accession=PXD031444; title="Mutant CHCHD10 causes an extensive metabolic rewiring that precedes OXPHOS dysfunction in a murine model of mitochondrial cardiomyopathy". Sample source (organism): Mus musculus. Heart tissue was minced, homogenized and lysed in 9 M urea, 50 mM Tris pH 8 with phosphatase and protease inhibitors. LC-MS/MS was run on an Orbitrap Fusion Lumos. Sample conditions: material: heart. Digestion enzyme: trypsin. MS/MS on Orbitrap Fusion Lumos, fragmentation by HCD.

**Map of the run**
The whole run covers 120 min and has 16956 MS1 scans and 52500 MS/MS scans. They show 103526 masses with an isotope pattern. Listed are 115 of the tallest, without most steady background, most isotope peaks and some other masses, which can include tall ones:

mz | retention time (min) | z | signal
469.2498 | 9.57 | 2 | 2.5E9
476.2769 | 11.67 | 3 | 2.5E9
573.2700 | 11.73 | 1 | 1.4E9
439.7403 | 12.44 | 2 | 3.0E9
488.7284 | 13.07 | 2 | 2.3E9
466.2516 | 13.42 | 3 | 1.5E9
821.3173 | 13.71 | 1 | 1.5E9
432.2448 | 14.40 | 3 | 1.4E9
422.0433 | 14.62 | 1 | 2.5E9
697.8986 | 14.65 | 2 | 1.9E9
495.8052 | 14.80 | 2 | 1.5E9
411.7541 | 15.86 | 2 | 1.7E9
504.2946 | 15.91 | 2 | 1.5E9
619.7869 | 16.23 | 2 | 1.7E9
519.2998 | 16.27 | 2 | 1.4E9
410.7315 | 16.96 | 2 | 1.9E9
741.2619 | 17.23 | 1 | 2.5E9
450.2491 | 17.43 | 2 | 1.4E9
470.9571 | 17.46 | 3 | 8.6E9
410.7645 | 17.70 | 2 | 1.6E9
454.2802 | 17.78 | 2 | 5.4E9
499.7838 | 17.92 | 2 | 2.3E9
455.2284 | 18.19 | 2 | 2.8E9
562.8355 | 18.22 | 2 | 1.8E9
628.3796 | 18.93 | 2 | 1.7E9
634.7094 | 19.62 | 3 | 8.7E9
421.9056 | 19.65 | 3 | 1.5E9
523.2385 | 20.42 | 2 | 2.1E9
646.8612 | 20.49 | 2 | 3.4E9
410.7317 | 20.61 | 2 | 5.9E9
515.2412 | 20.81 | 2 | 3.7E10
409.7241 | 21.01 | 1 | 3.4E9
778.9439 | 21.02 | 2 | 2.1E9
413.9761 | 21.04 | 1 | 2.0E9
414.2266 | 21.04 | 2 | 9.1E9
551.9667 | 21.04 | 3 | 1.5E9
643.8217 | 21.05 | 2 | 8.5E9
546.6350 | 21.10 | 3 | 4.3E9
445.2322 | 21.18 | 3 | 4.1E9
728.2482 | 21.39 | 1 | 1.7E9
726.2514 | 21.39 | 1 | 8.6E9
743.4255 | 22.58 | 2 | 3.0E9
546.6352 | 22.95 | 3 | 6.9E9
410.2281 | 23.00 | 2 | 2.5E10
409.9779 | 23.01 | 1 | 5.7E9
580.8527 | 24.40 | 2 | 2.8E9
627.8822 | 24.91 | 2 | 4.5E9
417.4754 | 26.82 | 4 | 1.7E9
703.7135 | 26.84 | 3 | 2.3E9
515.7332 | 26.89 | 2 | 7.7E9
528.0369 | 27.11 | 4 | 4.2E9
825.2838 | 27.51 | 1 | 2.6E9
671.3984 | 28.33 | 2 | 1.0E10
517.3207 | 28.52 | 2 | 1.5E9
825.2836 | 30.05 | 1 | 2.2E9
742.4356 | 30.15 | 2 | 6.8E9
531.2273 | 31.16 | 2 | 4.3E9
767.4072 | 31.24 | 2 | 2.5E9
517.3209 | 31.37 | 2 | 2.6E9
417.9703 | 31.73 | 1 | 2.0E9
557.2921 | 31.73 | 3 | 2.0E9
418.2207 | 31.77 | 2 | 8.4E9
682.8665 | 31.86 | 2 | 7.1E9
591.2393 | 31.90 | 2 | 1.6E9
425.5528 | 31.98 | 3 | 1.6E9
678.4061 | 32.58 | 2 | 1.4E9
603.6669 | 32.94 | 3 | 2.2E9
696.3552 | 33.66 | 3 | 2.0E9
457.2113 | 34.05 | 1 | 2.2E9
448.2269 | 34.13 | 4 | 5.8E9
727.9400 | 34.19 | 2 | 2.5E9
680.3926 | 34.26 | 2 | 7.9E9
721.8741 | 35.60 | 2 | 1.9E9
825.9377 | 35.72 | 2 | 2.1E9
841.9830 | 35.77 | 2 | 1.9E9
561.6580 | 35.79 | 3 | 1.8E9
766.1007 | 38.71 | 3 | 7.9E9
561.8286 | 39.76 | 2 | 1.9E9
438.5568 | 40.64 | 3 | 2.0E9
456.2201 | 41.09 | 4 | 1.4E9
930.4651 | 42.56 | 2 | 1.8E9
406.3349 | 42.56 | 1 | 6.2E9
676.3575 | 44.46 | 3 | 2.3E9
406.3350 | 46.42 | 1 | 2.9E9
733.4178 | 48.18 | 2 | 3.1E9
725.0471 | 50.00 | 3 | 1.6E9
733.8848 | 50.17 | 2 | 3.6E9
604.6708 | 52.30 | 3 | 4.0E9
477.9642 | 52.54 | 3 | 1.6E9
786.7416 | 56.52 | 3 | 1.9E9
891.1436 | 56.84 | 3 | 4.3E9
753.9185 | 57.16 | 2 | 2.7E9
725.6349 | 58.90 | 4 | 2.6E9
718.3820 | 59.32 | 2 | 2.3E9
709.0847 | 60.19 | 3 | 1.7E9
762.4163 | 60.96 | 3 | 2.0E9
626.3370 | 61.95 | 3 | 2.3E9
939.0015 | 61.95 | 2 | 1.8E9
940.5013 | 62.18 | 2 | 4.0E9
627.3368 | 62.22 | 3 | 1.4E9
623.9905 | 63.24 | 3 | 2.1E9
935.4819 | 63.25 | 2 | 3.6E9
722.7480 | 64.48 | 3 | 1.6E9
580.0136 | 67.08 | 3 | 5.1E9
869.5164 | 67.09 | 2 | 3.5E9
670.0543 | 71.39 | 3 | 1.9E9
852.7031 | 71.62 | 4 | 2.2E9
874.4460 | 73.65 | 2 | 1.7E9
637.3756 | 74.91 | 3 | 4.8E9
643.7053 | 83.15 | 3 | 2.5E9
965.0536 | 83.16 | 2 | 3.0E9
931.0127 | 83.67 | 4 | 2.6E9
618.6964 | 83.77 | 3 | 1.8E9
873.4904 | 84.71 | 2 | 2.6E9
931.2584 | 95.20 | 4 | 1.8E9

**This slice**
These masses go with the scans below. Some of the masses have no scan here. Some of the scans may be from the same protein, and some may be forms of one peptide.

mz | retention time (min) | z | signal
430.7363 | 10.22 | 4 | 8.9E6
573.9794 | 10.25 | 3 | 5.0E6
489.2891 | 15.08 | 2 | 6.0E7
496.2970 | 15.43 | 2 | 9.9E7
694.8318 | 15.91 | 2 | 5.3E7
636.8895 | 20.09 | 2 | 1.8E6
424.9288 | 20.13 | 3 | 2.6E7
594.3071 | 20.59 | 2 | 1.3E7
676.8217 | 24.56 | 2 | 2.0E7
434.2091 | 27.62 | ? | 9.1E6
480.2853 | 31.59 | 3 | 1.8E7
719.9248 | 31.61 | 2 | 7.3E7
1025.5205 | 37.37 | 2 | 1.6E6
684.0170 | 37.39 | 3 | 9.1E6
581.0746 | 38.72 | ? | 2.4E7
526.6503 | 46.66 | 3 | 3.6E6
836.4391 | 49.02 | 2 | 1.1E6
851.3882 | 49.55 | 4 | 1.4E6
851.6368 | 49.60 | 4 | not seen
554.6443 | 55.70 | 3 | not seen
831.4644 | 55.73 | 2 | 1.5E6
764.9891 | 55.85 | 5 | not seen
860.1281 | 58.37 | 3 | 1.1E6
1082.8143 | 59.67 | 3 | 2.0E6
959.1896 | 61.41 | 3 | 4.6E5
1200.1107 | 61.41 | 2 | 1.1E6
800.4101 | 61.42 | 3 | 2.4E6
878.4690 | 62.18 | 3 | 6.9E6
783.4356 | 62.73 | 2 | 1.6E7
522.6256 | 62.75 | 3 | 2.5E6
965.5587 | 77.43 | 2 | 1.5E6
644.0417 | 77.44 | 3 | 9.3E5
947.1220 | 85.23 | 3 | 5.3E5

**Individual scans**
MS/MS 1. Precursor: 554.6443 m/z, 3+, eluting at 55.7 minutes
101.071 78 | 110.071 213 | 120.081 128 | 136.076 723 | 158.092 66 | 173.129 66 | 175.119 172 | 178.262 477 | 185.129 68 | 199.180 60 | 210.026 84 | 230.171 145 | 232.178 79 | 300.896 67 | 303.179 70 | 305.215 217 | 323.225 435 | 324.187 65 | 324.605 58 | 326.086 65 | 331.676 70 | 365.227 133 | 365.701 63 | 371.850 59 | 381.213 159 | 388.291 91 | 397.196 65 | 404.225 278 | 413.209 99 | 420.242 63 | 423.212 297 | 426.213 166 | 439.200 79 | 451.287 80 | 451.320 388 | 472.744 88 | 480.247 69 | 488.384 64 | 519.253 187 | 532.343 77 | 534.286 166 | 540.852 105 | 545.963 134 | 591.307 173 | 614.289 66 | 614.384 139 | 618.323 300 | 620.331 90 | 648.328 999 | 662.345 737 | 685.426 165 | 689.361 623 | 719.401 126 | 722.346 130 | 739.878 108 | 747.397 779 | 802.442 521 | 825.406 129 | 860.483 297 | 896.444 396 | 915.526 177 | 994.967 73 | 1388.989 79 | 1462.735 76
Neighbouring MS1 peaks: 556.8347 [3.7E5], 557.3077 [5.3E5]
Hits:
- (+304.21)-GDGNVLIAVDTAGR (confident, 98%)
Fragment annotation:
y1 +R: 175.119
y3 +AG: 303.179
y4 +T: 404.225
y5 +D: 519.253
y6 +V: 618.323
y7 +A: 689.361
y8 +I: 802.442
y9 +L: 915.526
b3 +(+304.21)-GDG: 534.286
b4 +N: 648.328
b5 +V: 747.397
b6 +L: 860.483
y1-NH3: 158.092
a4: 620.331
a5: 719.401
tag ion: 305.215

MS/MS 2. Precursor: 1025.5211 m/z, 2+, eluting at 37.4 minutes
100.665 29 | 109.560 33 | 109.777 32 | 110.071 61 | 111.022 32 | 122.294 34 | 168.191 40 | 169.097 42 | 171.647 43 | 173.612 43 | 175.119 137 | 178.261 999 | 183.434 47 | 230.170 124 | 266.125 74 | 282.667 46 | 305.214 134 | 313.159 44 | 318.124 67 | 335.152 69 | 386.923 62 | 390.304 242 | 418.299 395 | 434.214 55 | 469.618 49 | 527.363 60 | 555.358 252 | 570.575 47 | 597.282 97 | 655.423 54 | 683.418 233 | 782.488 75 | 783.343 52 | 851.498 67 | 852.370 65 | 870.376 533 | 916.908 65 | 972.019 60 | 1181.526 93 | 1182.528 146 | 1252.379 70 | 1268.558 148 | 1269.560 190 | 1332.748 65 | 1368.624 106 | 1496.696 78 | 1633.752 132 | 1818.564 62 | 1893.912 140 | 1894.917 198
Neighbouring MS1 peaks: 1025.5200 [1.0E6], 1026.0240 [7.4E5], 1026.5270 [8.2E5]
Hits:
- (+304.21)-LHQVSPVDSGEYVC(+57.02)R (confident, 99%)
Fragment annotation:
y1 +R: 175.119
y2 +C(+57.02): 335.152
y3 +V: 434.214
y4 +Y: 597.282
y6 +GE: 783.343
y7 +S: 870.376
y10 +PVD: 1181.526
y11 +S: 1268.558
b1 +(+304.21)-L: 418.299
b2 +H: 555.358
b3 +Q: 683.418
b4 +V: 782.488
y2-NH3: 318.124
y7-H2O: 852.370
b5-H2O: 851.498
a1: 390.304
a2: 527.363
a3: 655.423
HQ internal: 266.125
imm. H: 110.071
tag ion: 305.214
y11 M+1: 1269.560

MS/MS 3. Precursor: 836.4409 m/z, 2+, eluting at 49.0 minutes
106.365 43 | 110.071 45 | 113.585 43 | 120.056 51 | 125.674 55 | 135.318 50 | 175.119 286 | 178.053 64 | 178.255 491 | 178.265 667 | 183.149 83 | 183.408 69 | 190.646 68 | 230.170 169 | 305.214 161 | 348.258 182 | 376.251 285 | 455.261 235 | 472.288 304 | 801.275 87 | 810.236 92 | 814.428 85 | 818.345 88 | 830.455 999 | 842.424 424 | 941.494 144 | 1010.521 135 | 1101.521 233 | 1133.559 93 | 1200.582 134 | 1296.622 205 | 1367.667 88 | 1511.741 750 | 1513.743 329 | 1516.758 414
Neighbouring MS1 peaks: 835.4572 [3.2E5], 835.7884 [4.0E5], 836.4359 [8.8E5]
Hits:
- (+304.21)-AYSTDVC(+57.02)VPISR (confident, 99%)
Fragment annotation:
y1 +R: 175.119
y4 +PIS: 472.288
y7 +VC(+57.02)V: 830.455
y10 +STD: 1133.559
y11 +Y: 1296.622
b1 +(+304.21)-A: 376.251
b5: 842.424
b6 +V: 941.494
b7 +C(+57.02): 1101.521
b8 +V: 1200.582
y4-NH3: 455.261
a1: 348.258
a5: 814.428
tag ion: 305.214

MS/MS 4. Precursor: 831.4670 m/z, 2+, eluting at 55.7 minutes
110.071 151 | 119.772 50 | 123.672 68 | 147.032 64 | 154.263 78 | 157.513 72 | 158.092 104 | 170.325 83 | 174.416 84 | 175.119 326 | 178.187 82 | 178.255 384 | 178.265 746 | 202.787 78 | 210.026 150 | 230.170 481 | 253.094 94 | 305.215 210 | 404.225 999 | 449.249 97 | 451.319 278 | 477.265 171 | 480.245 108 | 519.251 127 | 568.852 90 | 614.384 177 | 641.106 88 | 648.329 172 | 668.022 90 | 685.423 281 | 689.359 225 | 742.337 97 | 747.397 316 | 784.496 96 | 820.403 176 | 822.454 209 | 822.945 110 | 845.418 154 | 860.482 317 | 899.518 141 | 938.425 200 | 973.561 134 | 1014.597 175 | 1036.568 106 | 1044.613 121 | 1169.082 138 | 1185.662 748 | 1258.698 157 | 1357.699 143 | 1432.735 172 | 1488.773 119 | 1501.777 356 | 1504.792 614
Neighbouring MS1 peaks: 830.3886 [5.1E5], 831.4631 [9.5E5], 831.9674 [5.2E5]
Same neutral mass as scan 1, at another charge and at about the same time. Recurring here: scan 1's b4, b5, b6, y1, y4, y5 and y7.
Hits:
- (+304.21)-GDGNVLIAVDTAGR (probable, 90%)
Fragment annotation:
y1 +R: 175.119
y4 +TAG: 404.225
y5 +D: 519.251
y7 +AV: 689.359
y10 +VLI: 1014.597
y12 +GN: 1185.662
b2 +(+304.21)-GD: 477.265
b4 +GN: 648.329
b5 +V: 747.397
b6 +L: 860.482
b7 +I: 973.561
b10 +AVD: 1258.698
y1-NH3: 158.092
parent-H2O++: 822.454
parent-NH3++: 822.945
tag ion: 305.215

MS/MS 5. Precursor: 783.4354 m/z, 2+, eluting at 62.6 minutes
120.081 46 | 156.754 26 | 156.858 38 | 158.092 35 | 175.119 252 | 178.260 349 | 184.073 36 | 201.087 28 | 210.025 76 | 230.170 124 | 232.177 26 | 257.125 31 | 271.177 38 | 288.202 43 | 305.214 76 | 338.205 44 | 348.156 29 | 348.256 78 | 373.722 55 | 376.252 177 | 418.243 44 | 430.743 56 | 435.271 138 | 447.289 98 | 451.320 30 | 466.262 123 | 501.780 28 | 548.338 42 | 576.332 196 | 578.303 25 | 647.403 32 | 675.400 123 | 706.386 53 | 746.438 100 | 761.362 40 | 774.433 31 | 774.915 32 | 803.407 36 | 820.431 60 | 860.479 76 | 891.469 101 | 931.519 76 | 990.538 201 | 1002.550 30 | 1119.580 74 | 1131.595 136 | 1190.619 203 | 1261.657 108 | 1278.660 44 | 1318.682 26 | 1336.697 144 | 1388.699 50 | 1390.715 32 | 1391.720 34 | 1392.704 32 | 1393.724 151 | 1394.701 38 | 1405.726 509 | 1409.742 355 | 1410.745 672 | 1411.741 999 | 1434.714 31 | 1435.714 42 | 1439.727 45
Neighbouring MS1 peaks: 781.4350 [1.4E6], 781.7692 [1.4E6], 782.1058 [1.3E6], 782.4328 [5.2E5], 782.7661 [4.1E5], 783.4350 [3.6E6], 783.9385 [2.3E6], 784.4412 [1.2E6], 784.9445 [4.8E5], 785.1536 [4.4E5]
Hits:
- (+304.21)-AAEVANAAEFIR (confident, 99%)
Fragment annotation:
y1 +R: 175.119
y2 +I: 288.202
y3 +F: 435.271
y6 +AAE: 706.386
y7 +N: 820.431
y8 +A: 891.469
y9 +V: 990.538
y10 +E: 1119.580
y11 +A: 1190.619
b1 +(+304.21)-A: 376.252
b2 +A: 447.289
b3 +E: 576.332
b4 +V: 675.400
b5 +A: 746.438
b6 +N: 860.479
b7 +A: 931.519
b8 +A: 1002.550
b9 +E: 1131.595
b10 +F: 1278.660
y1-NH3: 158.092
y2-NH3: 271.177
y3-NH3: 418.243
y7-NH3: 803.407
a1: 348.256
a3: 548.338
a4: 647.403
parent-H2O++: 774.433
parent-NH3++: 774.915
ANA internal: 257.125
AEF internal: 348.156
imm. F: 120.081
tag ion: 305.214

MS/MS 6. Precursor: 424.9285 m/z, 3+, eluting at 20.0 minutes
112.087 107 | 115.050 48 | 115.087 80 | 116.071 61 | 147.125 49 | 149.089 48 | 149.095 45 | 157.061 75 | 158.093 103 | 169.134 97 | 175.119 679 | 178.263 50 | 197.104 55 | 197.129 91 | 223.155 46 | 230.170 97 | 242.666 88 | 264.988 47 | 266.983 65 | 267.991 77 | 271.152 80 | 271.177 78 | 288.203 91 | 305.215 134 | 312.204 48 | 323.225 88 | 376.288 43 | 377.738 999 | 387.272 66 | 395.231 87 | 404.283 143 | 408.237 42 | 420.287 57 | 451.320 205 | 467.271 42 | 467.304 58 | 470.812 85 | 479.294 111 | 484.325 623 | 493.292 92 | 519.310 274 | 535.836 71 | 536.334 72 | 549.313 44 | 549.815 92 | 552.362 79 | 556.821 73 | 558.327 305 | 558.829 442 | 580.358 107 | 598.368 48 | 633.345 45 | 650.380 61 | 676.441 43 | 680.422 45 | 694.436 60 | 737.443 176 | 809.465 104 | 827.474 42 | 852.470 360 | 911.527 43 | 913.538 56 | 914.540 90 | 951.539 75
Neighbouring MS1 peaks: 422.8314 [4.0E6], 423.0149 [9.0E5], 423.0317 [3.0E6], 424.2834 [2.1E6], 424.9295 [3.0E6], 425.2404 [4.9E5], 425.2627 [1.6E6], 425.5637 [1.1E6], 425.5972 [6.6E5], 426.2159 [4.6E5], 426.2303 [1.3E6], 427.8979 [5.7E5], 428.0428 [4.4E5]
Hits:
- (+304.21)-VDGGRPVLR (confident, 99%)
Fragment annotation:
y1 +R: 175.119
y2 +L: 288.203
y3 +V: 387.272
y4 +P: 484.325
y4++: 242.666
y7++ +GGR: 377.738
b1 +(+304.21)-V: 404.283
b2 +D: 519.310
b5++ +GGR: 395.231
b7++ +PV: 493.292
y1-NH3: 158.093
y2-NH3: 271.177
y5-NH3++: 312.204
y6-NH3: 680.422
y7-NH3: 737.443
y8-NH3: 852.470
b3-H2O: 558.327
a1: 376.288
GG internal: 115.050
PV-CO internal: 169.134
PV internal: 197.129
GGR internal: 271.152
imm. R-NH3: 112.087
tag ion: 305.215

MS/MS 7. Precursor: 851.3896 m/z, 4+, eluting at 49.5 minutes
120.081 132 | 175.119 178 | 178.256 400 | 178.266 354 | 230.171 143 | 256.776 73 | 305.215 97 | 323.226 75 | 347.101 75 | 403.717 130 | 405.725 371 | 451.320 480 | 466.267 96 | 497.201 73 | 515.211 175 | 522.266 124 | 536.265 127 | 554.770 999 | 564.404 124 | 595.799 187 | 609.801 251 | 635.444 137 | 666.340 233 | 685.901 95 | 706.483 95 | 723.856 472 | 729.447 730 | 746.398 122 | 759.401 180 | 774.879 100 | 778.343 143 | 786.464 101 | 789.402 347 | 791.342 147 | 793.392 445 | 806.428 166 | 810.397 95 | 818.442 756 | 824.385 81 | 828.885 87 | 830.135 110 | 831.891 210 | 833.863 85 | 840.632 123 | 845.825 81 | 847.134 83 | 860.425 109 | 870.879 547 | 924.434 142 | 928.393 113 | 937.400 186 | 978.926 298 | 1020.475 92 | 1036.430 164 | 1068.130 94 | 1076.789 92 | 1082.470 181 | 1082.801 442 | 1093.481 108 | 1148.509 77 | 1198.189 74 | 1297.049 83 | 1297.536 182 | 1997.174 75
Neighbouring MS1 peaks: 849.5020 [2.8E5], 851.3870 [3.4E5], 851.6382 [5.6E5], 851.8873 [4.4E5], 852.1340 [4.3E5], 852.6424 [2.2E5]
Hits:
- (+304.21)-RFSDTC(+57.02)FLDTDGQATC(+57.02)DAC(+57.02)APGYTGRR (probable, 90%)
Fragment annotation:
y1 +R: 175.119
y7: 806.428
y7++: 403.717
y10++ +AC(+57.02)A: 554.770
y14++: 778.343
y16++ +GQ: 870.879
y17++ +D: 928.393
y18++ +T: 978.926
y19++ +D: 1036.430
y23++: 1297.049
b4++: 405.725
b6++ +TC(+57.02): 536.265
b7++ +F: 609.801
b8++ +L: 666.340
b9++ +D: 723.856
b11++ +TD: 831.891
b13++ +GQ: 924.434
y7-NH3: 789.402
y9-NH3: 1020.475
y15-NH3++: 833.863
parent-NH3++++: 847.134
C(+57.02)DA internal: 347.101
imm. F: 120.081
tag ion: 305.215

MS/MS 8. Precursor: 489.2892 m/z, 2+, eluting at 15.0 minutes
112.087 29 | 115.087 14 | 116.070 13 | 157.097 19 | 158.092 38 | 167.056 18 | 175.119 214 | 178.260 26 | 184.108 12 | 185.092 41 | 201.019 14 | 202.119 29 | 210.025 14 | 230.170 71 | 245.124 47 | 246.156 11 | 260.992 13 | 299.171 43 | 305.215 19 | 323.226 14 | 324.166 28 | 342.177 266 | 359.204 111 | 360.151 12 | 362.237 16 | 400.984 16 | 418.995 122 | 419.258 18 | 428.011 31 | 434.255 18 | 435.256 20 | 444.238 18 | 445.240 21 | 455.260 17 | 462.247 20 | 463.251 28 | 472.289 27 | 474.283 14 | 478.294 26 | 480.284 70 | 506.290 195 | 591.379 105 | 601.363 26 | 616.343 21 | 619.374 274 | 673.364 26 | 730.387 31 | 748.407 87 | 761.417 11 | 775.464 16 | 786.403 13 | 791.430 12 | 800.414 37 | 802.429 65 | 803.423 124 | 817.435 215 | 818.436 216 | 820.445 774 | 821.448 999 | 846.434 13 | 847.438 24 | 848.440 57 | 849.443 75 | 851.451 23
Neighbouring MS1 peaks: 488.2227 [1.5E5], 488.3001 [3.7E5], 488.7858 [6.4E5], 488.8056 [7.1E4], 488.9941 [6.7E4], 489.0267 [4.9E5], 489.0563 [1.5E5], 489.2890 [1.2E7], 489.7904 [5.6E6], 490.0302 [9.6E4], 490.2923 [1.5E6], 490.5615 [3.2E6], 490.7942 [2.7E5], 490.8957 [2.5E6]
Hits:
- (+304.21)-GGSLPSR (confident, 98%)
Fragment annotation:
y1 +R: 175.119
y3 +PS: 359.204
y4 +L: 472.289
y6 +GS: 616.343
b1 +(+304.21)-G: 362.237
b2 +G: 419.258
b3 +S: 506.290
b4 +L: 619.374
y1-NH3: 158.092
y2-NH3: 245.124
y3-NH3: 342.177
y4-NH3: 455.260
b4-H2O: 601.363
a3: 478.294
a4: 591.379
parent-H2O++: 480.284
imm. R-NH3: 112.087
tag ion: 305.215

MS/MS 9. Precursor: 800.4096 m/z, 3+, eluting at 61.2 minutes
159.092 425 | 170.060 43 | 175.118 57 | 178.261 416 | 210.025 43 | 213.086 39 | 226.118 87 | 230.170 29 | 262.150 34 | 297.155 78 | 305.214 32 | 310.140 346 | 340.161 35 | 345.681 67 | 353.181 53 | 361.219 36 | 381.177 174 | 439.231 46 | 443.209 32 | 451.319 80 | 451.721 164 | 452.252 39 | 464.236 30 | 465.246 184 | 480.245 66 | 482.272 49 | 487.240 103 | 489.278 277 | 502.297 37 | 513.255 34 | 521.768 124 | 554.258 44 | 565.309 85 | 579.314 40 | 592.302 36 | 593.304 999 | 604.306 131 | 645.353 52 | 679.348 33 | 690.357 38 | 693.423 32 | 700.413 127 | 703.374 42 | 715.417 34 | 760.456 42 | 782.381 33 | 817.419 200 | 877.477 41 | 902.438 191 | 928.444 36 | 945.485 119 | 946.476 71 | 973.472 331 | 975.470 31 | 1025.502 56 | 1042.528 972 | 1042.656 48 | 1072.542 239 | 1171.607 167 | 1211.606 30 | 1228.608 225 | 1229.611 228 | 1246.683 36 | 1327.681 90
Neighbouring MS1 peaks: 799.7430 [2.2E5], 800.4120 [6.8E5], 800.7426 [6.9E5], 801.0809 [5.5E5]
Hits:
- (+304.21)-C(+57.02)QPPDAVVWPQNVDQVSR (confident, 99%)
Fragment annotation:
y1 +R: 175.118
y2 +S: 262.150
y3 +V: 361.219
y4 +Q: 489.278
y5 +D: 604.306
y6 +V: 703.374
y7 +N: 817.419
y9 +PQ: 1042.528
y9++: 521.768
y10 +W: 1228.608
y11 +V: 1327.681
b1 +(+304.21)-C(+57.02): 465.246
b2 +Q: 593.304
b3 +P: 690.357
b5 +PD: 902.438
b6 +A: 973.472
b7 +V: 1072.542
b8 +V: 1171.607
y8-NH3: 928.444
y8-H2O++: 464.236
y9-NH3: 1025.502
y9-NH3++: 513.255
a2: 565.309
a6: 945.485
PD internal: 213.086
QP internal: 226.118
PPD internal: 310.140
PQN internal: 340.161
PPDA internal: 381.177
PQNV internal: 439.231
PPDAV internal: 480.245
PQNVD internal: 554.258
PPDAVV internal: 579.314
imm. W: 159.092
tag ion: 305.214
y10 M+1: 1229.611

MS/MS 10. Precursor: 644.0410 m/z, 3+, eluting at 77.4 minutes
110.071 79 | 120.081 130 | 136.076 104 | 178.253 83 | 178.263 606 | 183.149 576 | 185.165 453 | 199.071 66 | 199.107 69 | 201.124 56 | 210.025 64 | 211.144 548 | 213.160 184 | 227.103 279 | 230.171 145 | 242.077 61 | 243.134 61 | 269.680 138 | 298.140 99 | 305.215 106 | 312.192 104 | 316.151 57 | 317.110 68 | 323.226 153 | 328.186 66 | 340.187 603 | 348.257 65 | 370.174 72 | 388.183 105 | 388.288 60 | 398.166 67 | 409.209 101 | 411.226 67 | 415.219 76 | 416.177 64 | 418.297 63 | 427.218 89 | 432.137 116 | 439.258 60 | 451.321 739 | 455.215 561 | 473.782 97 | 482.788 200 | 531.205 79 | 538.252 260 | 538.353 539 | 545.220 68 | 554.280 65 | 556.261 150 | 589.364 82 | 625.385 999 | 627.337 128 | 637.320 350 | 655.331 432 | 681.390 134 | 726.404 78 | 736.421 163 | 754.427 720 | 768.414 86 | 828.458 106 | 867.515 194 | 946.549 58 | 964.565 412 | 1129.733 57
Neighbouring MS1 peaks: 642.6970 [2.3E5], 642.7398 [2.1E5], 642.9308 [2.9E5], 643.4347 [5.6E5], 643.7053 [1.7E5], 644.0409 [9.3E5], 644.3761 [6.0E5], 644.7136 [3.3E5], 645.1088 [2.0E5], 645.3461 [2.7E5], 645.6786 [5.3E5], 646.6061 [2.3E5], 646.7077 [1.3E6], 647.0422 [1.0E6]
Hits:
- LVPELDTVVPLESSK(+304.21) (confident, 99%)
Fragment annotation:
y1 +K(+304.21): 451.321
y2 +S: 538.353
y2++: 269.680
y3 +S: 625.385
y4 +E: 754.427
y5 +L: 867.515
y6 +P: 964.565
y6++: 482.788
b2 +LV: 213.160
b4 +PE: 439.258
b7 +LDT: 768.414
y4-H2O: 736.421
y6-H2O: 946.549
y6-H2O++: 473.782
a2: 185.165
PL-CO internal: 183.149
PE-CO internal: 199.107
TV internal: 201.124
PL internal: 211.144
PE internal: 227.103
EL internal: 243.134
DTV-H2O internal: 298.140
DTV internal: 316.151
PEL internal: 340.187
DTVV internal: 415.219
PLES internal: 427.218
PELD internal: 455.215
PELDT internal: 556.261
PELDTV internal: 655.331
tag ion: 305.215

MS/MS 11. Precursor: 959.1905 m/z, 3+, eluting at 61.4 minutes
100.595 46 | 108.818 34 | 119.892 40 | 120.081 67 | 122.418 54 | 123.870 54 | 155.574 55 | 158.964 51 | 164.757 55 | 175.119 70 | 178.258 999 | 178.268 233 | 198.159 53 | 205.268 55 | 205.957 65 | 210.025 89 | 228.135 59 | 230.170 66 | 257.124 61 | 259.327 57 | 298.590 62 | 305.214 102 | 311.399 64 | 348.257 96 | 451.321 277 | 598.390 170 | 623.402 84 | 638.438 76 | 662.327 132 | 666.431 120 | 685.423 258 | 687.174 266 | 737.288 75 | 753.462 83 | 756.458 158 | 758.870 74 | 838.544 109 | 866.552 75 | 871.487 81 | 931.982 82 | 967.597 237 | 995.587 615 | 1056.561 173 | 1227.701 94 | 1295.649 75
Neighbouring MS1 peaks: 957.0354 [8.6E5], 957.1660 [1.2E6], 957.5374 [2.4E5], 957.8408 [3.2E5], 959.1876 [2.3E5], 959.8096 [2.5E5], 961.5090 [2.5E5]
Hits:
- LRSPVISIEPPSSTVQQGQDASFK(+304.21) (probable, 90%)
Fragment annotation:
y1 +K(+304.21): 451.321
y2 +F: 598.390
y3 +S: 685.423
y4 +A: 756.458
y5 +D: 871.487
y7 +GQ: 1056.561
b6: 666.431
b7 +S: 753.462
b8 +I: 866.552
b9 +E: 995.587
y9-NH3: 1295.649
y15-H2O++: 931.982
a6: 638.438
a9: 967.597
imm. F: 120.081
tag ion: 305.214

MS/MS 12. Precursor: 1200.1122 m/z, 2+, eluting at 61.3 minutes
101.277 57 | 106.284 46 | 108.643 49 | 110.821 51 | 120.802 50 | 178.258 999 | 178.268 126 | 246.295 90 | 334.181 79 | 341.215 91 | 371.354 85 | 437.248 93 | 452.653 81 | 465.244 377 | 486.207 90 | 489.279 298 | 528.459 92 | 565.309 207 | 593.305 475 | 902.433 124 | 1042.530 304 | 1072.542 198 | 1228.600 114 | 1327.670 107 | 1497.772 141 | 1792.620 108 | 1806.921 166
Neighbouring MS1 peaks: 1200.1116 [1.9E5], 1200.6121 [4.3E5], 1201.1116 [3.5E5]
Same neutral mass as scan 9, in a different charge state and at about the same time. Shared peaks include scan 9's b1, b2, b5, b7, y4, y9, y10 and y11.
Hits:
- (+304.21)-C(+57.02)QPPDAVVWPQNVDQVSR (probable, 90%)
Fragment annotation:
y4: 489.279
y9: 1042.530
y10 +W: 1228.600
y11 +V: 1327.670
y13 +AV: 1497.772
y16 +PPD: 1806.921
b1 +(+304.21)-C(+57.02): 465.244
b2 +Q: 593.305
b5 +PPD: 902.433
b7 +AV: 1072.542
a1: 437.248
a2: 565.309

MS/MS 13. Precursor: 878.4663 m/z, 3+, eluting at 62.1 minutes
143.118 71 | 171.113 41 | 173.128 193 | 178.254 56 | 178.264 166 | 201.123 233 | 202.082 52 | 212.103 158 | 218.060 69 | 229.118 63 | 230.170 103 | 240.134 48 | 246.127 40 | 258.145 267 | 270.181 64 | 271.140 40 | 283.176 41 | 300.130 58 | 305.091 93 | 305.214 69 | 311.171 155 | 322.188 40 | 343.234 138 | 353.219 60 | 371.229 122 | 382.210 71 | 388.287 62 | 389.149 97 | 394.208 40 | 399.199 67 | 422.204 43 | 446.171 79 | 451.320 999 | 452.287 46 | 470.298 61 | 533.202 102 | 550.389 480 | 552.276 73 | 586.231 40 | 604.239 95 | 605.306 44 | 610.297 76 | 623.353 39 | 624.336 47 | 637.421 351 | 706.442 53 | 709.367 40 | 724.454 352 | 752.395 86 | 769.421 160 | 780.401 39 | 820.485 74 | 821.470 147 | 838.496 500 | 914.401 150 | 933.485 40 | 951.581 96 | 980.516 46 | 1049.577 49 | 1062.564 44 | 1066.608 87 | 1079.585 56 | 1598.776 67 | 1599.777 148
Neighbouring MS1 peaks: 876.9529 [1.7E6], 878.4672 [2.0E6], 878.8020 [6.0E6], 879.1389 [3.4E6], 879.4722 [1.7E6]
Hits:
- TVGIVGNQPNVASGC(+57.02)LDINSSVK(+304.21) (confident, 99%)
Fragment annotation:
y1 +K(+304.21): 451.320
y2 +V: 550.389
y3 +S: 637.421
y4 +S: 724.454
y5 +N: 838.496
y6 +I: 951.581
y7 +D: 1066.608
b2 +TV: 201.123
b3 +G: 258.145
b4 +I: 371.229
b5 +V: 470.298
b8 +GNQ: 769.421
b10 +PN: 980.516
b11 +V: 1079.585
y4-H2O: 706.442
y5-H2O: 820.485
y5-NH3: 821.470
y7-NH3: 1049.577
b3-H2O: 240.134
b4-H2O: 353.219
b5-H2O: 452.287
b7-H2O: 623.353
b7-NH3: 624.336
b8-NH3: 752.395
b11-NH3: 1062.564
a2: 173.128
a4: 343.234
GI-CO internal: 143.118
GI internal: 171.113
NS internal: 202.082
PN internal: 212.103
GC(+57.02) internal: 218.060
LD internal: 229.118
VGI internal: 270.181
VGN internal: 271.140
GNQ internal: 300.130
SGC(+57.02) internal: 305.091
PNV internal: 311.171
PNVA internal: 382.210
C(+57.02)LD internal: 389.149
VGNQ internal: 399.199
GC(+57.02)LD internal: 446.171
tag ion: 305.214

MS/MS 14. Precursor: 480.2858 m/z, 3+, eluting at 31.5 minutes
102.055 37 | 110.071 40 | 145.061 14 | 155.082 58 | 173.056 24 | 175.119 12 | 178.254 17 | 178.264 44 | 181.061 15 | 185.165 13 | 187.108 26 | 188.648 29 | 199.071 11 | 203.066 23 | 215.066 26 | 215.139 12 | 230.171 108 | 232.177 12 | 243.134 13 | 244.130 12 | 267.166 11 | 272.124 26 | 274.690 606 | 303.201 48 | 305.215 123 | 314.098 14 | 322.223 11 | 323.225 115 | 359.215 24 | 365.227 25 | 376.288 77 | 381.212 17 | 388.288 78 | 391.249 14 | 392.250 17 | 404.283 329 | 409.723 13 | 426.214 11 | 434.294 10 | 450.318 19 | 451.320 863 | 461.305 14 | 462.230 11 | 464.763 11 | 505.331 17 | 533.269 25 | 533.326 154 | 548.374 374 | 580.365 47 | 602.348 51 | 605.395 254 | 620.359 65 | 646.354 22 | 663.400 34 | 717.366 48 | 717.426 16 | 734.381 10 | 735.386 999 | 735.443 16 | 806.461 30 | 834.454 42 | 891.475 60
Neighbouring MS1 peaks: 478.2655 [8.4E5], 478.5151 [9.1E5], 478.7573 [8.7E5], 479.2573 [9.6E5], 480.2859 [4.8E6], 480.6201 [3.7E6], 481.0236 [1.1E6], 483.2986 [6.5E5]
Hits:
- (+304.21)-VESDVGPK(+304.21) (confident, 99%)
Fragment annotation:
y1 +K(+304.21): 451.320
y2 +P: 548.374
y2++: 274.690
y3 +G: 605.395
y3++: 303.201
b1 +(+304.21)-V: 404.283
b2 +E: 533.326
b3 +S: 620.359
b4 +D: 735.386
b5 +V: 834.454
b6 +G: 891.475
y1-NH3: 434.294
b3-H2O: 602.348
a1: 376.288
a2: 505.331
a5: 806.461
GP internal: 155.082
SD internal: 203.066
DVG internal: 272.124
imm. E: 102.055
tag ion: 305.215

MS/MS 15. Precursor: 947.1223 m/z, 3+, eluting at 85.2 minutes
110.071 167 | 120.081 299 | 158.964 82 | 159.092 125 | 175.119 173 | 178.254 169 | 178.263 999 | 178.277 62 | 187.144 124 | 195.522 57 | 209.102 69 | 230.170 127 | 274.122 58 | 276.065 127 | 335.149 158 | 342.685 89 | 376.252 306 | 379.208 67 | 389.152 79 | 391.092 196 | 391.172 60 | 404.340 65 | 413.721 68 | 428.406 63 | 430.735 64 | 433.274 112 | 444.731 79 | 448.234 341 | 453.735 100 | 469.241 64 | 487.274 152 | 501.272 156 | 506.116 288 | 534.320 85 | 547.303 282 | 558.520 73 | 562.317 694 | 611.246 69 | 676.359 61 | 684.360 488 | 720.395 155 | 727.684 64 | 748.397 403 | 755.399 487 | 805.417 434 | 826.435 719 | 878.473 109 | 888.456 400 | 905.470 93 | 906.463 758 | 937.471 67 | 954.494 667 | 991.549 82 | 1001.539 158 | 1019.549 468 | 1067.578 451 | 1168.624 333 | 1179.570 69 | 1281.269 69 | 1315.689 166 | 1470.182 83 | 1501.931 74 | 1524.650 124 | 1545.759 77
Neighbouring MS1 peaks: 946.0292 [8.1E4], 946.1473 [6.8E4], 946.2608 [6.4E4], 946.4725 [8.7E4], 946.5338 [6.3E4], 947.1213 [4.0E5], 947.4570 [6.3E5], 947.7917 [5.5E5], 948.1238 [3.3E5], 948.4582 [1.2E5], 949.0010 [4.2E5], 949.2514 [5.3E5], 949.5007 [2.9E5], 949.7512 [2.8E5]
Hits:
- (+304.21)-AGEWGTIC(+57.02)DDDFTLQAAHVLC(+57.02)R (confident, 99%)
Fragment annotation:
y1 +R: 175.119
y2 +C(+57.02): 335.149
y3 +L: 448.234
y4 +V: 547.303
y5 +H: 684.360
y5++: 342.685
y6 +A: 755.399
y7 +A: 826.435
y7++: 413.721
y8 +Q: 954.494
y9 +L: 1067.578
y10 +T: 1168.624
y11 +F: 1315.689
y13 +DD: 1545.759
b1 +(+304.21)-A: 376.252
b2 +G: 433.274
b3 +E: 562.317
b4 +W: 748.397
b5 +G: 805.417
b6 +T: 906.463
b7 +I: 1019.549
b8 +C(+57.02): 1179.570
b11 +DDD: 1524.650
y8-NH3: 937.471
y8-NH3++: 469.241
b6-H2O: 888.456
b7-H2O: 1001.539
a3: 534.320
a4: 720.395
a6: 878.473
a7: 991.549
AH internal: 209.102
IC(+57.02) internal: 274.122
C(+57.02)D internal: 276.065
AAHV internal: 379.208
IC(+57.02)D internal: 389.152
C(+57.02)DD internal: 391.092
C(+57.02)DDD internal: 506.116
imm. H: 110.071
imm. F: 120.081
imm. W: 159.092

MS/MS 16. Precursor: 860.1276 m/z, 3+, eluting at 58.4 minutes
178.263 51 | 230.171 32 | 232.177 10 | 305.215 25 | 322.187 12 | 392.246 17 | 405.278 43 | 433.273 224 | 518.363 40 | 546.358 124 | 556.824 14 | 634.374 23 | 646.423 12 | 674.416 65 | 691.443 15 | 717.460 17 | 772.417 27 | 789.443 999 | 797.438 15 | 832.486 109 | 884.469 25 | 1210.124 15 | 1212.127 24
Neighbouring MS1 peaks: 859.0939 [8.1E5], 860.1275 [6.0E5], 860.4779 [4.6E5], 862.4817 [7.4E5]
Hits:
- (+304.21)-SIEYSPQLEDASAK(+304.21)EFR (probable, 90%)
Fragment annotation:
y2 +FR: 322.187
y7++: 556.824
b1 +(+304.21)-S: 392.246
b3 +IE: 634.374
b4 +Y: 797.438
b5 +S: 884.469
tag ion: 305.215

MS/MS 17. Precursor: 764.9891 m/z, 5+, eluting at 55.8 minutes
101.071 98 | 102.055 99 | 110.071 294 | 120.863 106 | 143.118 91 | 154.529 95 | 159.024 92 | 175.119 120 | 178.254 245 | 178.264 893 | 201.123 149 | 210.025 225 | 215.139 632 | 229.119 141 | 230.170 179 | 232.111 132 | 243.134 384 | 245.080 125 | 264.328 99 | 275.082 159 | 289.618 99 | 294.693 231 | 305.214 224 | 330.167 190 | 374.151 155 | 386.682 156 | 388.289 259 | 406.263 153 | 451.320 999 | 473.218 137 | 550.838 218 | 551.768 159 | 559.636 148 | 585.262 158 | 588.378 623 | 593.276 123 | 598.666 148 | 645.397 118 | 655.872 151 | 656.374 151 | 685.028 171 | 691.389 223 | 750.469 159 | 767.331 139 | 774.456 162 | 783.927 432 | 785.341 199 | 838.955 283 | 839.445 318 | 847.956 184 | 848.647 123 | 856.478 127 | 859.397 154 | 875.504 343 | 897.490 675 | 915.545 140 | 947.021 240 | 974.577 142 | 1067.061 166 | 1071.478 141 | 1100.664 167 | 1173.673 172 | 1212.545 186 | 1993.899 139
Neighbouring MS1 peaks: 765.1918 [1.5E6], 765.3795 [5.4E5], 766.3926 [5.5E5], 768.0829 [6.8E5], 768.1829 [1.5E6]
Hits:
- IESSSSHVAEGQTLDLNC(+57.02)VVQGQAHAQVTWHK(+304.21) (confident, 99%)
Fragment annotation:
y1 +K(+304.21): 451.320
y2 +H: 588.378
y2++: 294.693
y3 +W: 774.456
y4 +T: 875.504
y5 +V: 974.577
y7 +AQ: 1173.673
y8++ +H: 655.872
y9++ +A: 691.389
y11++ +GQ: 783.927
y12++ +Q: 847.956
y13++ +V: 897.490
y13+++: 598.666
y14++ +V: 947.021
y15+++ +C(+57.02): 685.028
b2 +IE: 243.134
b3 +S: 330.167
b12: 1212.545
y12-H2O++: 838.955
y12-NH3++: 839.445
a2: 215.139
VT internal: 201.123
LD internal: 229.119
NC(+57.02) internal: 275.082
NC(+57.02)V internal: 374.151
NC(+57.02)VV internal: 473.218
imm. Q: 101.071
imm. E: 102.055
imm. H: 110.071
tag ion: 305.214
y8++ M+1: 656.374

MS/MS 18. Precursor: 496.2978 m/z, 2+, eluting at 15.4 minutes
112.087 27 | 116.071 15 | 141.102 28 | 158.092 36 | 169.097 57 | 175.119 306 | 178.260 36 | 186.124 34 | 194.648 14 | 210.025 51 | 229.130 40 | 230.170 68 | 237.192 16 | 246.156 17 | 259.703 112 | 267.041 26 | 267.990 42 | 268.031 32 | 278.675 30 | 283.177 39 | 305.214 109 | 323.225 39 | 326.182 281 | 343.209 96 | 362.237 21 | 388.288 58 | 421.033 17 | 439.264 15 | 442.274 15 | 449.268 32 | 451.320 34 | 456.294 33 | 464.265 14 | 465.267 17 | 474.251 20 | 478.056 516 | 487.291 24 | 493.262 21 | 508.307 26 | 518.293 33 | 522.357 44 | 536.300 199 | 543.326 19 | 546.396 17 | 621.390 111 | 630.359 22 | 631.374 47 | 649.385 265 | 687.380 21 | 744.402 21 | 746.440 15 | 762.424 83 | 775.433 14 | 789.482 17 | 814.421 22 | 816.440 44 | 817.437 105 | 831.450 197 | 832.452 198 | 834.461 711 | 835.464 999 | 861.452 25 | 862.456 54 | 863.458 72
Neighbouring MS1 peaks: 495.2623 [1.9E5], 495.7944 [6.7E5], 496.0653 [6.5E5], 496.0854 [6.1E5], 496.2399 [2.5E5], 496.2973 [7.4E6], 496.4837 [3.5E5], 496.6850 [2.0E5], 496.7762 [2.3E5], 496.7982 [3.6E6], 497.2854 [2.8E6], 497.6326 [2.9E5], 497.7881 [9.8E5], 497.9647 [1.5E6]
Hits:
- (+304.21)-GSSLPAR (confident, 99%)
Fragment annotation:
y1 +R: 175.119
y2 +A: 246.156
y3 +P: 343.209
y4 +L: 456.294
y5 +S: 543.326
y6 +S: 630.359
b1 +(+304.21)-G: 362.237
b2 +S: 449.268
b3 +S: 536.300
b4 +L: 649.385
b5 +P: 746.440
y1-NH3: 158.092
y2-NH3: 229.130
y3-NH3: 326.182
y4-NH3: 439.264
b3-H2O: 518.293
b4-H2O: 631.374
a3: 508.307
a4: 621.390
parent-H2O++: 487.291
imm. R-NH3: 112.087
tag ion: 305.214

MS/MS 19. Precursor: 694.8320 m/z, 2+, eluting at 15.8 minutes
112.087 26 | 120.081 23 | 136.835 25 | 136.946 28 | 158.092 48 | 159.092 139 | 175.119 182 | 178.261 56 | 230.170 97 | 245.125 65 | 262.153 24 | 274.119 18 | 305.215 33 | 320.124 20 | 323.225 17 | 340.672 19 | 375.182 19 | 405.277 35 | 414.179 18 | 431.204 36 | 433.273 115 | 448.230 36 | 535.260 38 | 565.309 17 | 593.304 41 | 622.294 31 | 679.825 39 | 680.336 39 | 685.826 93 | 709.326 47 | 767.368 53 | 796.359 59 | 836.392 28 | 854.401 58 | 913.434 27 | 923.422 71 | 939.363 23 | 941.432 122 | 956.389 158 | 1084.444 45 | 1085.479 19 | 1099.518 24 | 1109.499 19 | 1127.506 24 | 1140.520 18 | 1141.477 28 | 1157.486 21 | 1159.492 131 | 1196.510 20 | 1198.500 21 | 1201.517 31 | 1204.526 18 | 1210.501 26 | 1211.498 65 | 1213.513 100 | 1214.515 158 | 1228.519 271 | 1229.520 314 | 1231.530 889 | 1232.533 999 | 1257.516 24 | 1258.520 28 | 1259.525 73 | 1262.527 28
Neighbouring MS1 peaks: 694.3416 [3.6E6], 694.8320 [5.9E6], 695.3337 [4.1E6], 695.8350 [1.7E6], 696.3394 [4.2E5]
Hits:
- (+304.21)-QC(+57.02)SSSSWSR (confident, 99%)
Fragment annotation:
y1 +R: 175.119
y2 +S: 262.153
y3 +W: 448.230
y4 +S: 535.260
y5 +S: 622.294
y6 +S: 709.326
y7 +S: 796.359
y8 +C(+57.02): 956.389
b1 +(+304.21)-Q: 433.273
b2 +C(+57.02): 593.304
b3 +S: 680.336
b4 +S: 767.368
b5 +S: 854.401
b6 +S: 941.432
b7 +W: 1127.506
y1-NH3: 158.092
y2-NH3: 245.125
y3-NH3: 431.204
y8-NH3: 939.363
b5-H2O: 836.392
b6-H2O: 923.422
b7-H2O: 1109.499
a1: 405.277
a2: 565.309
a6: 913.434
a7: 1099.518
parent-H2O++: 685.826
imm. R-NH3: 112.087
imm. W: 159.092
tag ion: 305.215

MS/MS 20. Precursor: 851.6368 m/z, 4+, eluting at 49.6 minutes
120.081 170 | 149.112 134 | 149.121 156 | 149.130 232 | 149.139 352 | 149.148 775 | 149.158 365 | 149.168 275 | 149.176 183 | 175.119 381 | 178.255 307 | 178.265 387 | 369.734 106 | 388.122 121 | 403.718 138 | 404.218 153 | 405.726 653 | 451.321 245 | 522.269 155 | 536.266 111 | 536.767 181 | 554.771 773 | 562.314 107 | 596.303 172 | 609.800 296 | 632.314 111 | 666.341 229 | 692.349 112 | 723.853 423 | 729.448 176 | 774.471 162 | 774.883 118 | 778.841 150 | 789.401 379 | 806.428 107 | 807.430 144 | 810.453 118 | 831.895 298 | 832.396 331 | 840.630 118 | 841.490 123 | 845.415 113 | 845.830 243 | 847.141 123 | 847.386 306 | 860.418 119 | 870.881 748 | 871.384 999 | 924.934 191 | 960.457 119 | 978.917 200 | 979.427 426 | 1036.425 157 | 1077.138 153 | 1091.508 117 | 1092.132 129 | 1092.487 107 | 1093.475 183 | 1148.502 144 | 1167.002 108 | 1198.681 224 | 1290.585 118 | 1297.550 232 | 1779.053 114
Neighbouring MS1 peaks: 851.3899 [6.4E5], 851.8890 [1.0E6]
Hits:
- (+304.21)-RFSDTC(+57.02)FLDTDGQATC(+57.02)DAC(+57.02)APGYTGRR at M+1 (possible, 55%)
- (+304.21)-RFSDTC(+57.02)FLDTDGQ(+0.98)ATC(+57.02)DAC(+57.02)APGYTGRR (unlikely, 30%)
Deamidation and a 13C precursor both add about 1 Da.
Fragment annotation, assuming the first:
y1 +R: 175.119
y7: 806.428
y7++: 403.718
y10++ +AC(+57.02)A: 554.771
y16++: 870.881
y18++ +TD: 978.917
y19++ +D: 1036.425
b4: 810.453
b4++: 405.726
b6++ +TC(+57.02): 536.266
b7++ +F: 609.800
b8++ +L: 666.341
b9++ +D: 723.853
b11++ +TD: 831.895
y6-NH3: 692.349
y7-NH3: 789.401
y10-NH3: 1091.508
PGYTGR internal: 632.314
imm. F: 120.081
y7++ M+1: 404.218
b6++ M+1: 536.767
y7 M+1: 807.430
b11++ M+1: 832.396
y16++ M+1: 871.384
y18++ M+1: 979.427

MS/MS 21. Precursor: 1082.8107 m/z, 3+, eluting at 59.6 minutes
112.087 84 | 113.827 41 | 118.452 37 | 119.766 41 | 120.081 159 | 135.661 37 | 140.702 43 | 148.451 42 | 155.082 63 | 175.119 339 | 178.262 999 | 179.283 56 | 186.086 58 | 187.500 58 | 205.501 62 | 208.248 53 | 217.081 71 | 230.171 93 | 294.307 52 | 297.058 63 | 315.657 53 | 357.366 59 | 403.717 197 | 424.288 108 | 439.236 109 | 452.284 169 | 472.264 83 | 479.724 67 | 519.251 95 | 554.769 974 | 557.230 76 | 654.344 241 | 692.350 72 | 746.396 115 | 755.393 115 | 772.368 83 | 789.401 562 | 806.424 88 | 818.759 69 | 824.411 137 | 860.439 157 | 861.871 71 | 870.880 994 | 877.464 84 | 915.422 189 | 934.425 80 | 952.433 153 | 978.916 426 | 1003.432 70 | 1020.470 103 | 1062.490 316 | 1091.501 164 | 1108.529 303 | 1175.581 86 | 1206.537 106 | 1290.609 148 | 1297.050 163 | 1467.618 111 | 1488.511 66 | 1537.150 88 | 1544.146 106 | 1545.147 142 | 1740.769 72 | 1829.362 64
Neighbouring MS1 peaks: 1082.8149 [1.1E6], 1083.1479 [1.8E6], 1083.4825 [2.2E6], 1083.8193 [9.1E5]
Compared with scan 7, this peptide measures about 156.12 Da lighter. Shared peaks include scan 7's y1, y7, y7++, y10++, y16++, y18++ and y23++.
Hits:
- (+304.21)-FSDTC(+57.02)FLDTDGQATC(+57.02)DAC(+57.02)APGYTGRR (confident, 99%)
Fragment annotation:
y1 +R: 175.119
y7: 806.424
y7++: 403.717
y8 +A: 877.464
y8++: 439.236
y9++ +C(+57.02): 519.251
y10 +A: 1108.529
y10++: 554.769
y16: 1740.769
y16++: 870.880
y18++ +TD: 978.916
y23++: 1297.050
b1 +(+304.21)-F: 452.284
b3 +SD: 654.344
b4 +T: 755.393
b5 +C(+57.02): 915.422
b6 +F: 1062.490
b7 +L: 1175.581
b8 +D: 1290.609
y4-NH3: 472.264
y6-NH3: 692.350
y7-NH3: 789.401
y8-NH3: 860.439
y9-NH3: 1020.470
y10-NH3: 1091.501
y11-NH3: 1206.537
y13-NH3: 1467.618
y16-H2O++: 861.871
a1: 424.288
PG internal: 155.082
GQ internal: 186.086
DT internal: 217.081
imm. R-NH3: 112.087
imm. F: 120.081

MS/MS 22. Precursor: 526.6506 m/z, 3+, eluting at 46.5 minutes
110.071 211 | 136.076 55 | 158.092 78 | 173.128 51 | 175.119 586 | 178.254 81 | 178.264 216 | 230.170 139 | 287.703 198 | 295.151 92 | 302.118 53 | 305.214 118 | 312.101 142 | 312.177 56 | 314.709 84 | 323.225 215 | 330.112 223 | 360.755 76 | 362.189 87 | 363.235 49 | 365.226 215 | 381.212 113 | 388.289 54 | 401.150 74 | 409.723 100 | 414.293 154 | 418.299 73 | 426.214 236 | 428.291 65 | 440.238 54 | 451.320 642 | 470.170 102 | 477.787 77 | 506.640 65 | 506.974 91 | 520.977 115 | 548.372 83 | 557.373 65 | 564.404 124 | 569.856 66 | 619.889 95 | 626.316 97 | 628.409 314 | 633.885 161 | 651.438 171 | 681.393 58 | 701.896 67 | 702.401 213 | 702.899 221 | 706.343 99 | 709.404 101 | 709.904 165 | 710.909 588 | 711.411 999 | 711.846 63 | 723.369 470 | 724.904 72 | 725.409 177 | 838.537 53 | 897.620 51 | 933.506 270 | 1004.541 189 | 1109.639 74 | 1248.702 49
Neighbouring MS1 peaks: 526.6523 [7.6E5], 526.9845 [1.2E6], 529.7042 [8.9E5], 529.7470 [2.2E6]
Hits:
- (+304.21)-LRAPLPWQHR (confident, 99%)
Fragment annotation:
y1 +R: 175.119
y2 +H: 312.177
y3 +Q: 440.238
y4 +W: 626.316
y5 +P: 723.369
y5++: 362.189
y7 +PL: 933.506
y8 +A: 1004.541
b1 +(+304.21)-L: 418.299
b2++ +R: 287.703
b3++ +A: 323.225
b5++ +PL: 428.291
b7++ +PW: 569.856
b8++ +Q: 633.885
y1-NH3: 158.092
y2-NH3: 295.151
y5-NH3: 706.343
b2-NH3: 557.373
b3-NH3: 628.409
b3-NH3++: 314.709
b4-NH3++: 363.235
parent-NH3+++: 520.977
imm. H: 110.071
tag ion: 305.214

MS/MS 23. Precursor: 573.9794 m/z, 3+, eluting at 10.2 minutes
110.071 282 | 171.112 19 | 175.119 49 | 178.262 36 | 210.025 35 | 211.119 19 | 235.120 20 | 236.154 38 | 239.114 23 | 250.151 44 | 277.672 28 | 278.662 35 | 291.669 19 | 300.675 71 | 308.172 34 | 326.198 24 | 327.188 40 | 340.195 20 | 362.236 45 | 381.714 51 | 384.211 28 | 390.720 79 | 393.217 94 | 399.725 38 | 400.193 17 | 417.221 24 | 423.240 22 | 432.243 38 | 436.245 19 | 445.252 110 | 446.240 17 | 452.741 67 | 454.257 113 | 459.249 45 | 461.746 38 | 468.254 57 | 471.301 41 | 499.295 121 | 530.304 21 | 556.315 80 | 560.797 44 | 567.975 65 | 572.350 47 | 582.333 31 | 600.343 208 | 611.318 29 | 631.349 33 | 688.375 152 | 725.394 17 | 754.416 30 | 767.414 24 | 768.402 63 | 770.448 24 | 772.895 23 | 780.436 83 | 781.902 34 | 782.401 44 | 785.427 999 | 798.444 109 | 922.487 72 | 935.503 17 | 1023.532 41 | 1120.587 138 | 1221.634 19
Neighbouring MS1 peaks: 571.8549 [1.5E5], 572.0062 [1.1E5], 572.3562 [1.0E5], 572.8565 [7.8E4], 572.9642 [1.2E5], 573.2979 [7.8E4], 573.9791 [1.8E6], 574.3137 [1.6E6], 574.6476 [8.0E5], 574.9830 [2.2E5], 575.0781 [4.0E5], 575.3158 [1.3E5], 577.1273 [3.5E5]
Hits:
- (+304.21)-GHTPTHPGTLNQR (confident, 99%)
Fragment annotation:
y1 +R: 175.119
y3 +NQ: 417.221
y4 +L: 530.304
y5 +T: 631.349
y6 +G: 688.375
y7 +P: 785.427
y7++: 393.217
y8 +H: 922.487
y8++: 461.746
y9 +T: 1023.532
y10 +P: 1120.587
y10++: 560.797
y11 +T: 1221.634
y11++: 611.318
b1 +(+304.21)-G: 362.236
b2 +H: 499.295
b2++: 250.151
b3 +T: 600.343
b3++: 300.675
b5 +PT: 798.444
b5++: 399.725
b6 +H: 935.503
b6++: 468.254
y3-NH3: 400.193
y7-H2O: 767.414
y7-NH3: 768.402
y7-H2O++: 384.211
y8-H2O++: 452.741
b3-H2O: 582.333
b3-H2O++: 291.669
b4-H2O++: 340.195
b5-H2O: 780.436
b5-H2O++: 390.720
b6-H2O++: 459.249
a2: 471.301
a3: 572.350
a5: 770.448
parent-H2O+++: 567.975
HT-CO internal: 211.119
HP internal: 235.120
HT internal: 239.114
imm. H: 110.071

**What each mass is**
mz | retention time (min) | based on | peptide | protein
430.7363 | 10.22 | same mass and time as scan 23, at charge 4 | (+304.21)-GHTPTHPGTLNQR | Hspg2
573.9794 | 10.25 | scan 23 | (+304.21)-GHTPTHPGTLNQR | Hspg2
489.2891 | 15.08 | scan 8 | (+304.21)-GGSLPSR | a variant or close relative of Hspg2
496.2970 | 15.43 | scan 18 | (+304.21)-GSSLPAR | Hspg2
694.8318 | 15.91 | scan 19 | (+304.21)-QC(+57.02)SSSSWSR | Hspg2
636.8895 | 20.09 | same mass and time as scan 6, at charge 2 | (+304.21)-VDGGRPVLR | Hspg2
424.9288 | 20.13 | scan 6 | (+304.21)-VDGGRPVLR | Hspg2
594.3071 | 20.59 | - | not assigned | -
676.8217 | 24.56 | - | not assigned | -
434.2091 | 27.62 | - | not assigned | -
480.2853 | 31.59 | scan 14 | (+304.21)-VESDVGPK(+304.21) | a variant or close relative of Hspg2
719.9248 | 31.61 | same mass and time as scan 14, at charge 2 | (+304.21)-VESDVGPK(+304.21) | a variant or close relative of Hspg2
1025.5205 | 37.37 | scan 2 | (+304.21)-LHQVSPVDSGEYVC(+57.02)R | a variant or close relative of Hspg2
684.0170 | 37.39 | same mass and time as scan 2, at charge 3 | (+304.21)-LHQVSPVDSGEYVC(+57.02)R | a variant or close relative of Hspg2
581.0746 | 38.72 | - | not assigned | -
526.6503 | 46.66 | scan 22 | (+304.21)-LRAPLPWQHR | Hspg2
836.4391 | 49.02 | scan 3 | (+304.21)-AYSTDVC(+57.02)VPISR | Ldhd
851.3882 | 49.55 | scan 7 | (+304.21)-RFSDTC(+57.02)FLDTDGQATC(+57.02)DAC(+57.02)APGYTGRR | Hspg2
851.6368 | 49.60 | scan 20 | (+304.21)-RFSDTC(+57.02)FLDTDGQATC(+57.02)DAC(+57.02)APGYTGRR at M+1 (uncertain) | Hspg2
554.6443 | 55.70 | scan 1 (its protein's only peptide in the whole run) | (+304.21)-GDGNVLIAVDTAGR | Cpsf2 (rests on one peptide)
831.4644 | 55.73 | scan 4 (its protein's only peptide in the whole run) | (+304.21)-GDGNVLIAVDTAGR | Cpsf2 (rests on one peptide)
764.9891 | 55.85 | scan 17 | IESSSSHVAEGQTLDLNC(+57.02)VVQGQAHAQVTWHK(+304.21) | a variant or close relative of Hspg2
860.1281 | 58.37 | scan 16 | (+304.21)-SIEYSPQLEDASAK(+304.21)EFR | Hspg2
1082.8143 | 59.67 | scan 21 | (+304.21)-FSDTC(+57.02)FLDTDGQATC(+57.02)DAC(+57.02)APGYTGRR | Hspg2
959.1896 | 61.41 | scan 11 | LRSPVISIEPPSSTVQQGQDASFK(+304.21) | Hspg2
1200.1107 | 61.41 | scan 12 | (+304.21)-C(+57.02)QPPDAVVWPQNVDQVSR | Ldhd
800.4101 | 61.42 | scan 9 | (+304.21)-C(+57.02)QPPDAVVWPQNVDQVSR | Ldhd
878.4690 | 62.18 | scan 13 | TVGIVGNQPNVASGC(+57.02)LDINSSVK(+304.21) | Pccb
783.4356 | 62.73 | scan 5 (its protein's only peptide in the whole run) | (+304.21)-AAEVANAAEFIR | Abcb10 (rests on one peptide)
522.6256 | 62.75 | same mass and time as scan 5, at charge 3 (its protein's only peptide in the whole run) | (+304.21)-AAEVANAAEFIR | Abcb10 (rests on one peptide)
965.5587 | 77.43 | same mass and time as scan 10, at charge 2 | LVPELDTVVPLESSK(+304.21) | Pccb
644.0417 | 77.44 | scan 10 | LVPELDTVVPLESSK(+304.21) | Pccb
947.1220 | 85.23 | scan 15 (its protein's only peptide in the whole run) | (+304.21)-AGEWGTIC(+57.02)DDDFTLQAAHVLC(+57.02)R | Loxl3 (rests on one peptide)

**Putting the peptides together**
- Scans 2, 6, 7, 8, 11, 14, 16, 17, 18, 19, 20, 21, 22 and 23: 13 peptides of Basement membrane-specific heparan sulfate proteoglycan core protein (Hspg2, Q05793) or of its close relatives.
- Scans 3, 9 and 12: 2 peptides of Probable D-lactate dehydrogenase, mitochondrial (Ldhd, Q7TNG8). These scans cover residues 63-80 and 363-374 of its 484 residues.
- Scans 10 and 13: 2 peptides of Propionyl-CoA carboxylase beta chain, mitochondrial (Pccb, Q99MN9). These scans cover residues 300-314 and 353-375 of its 541 residues.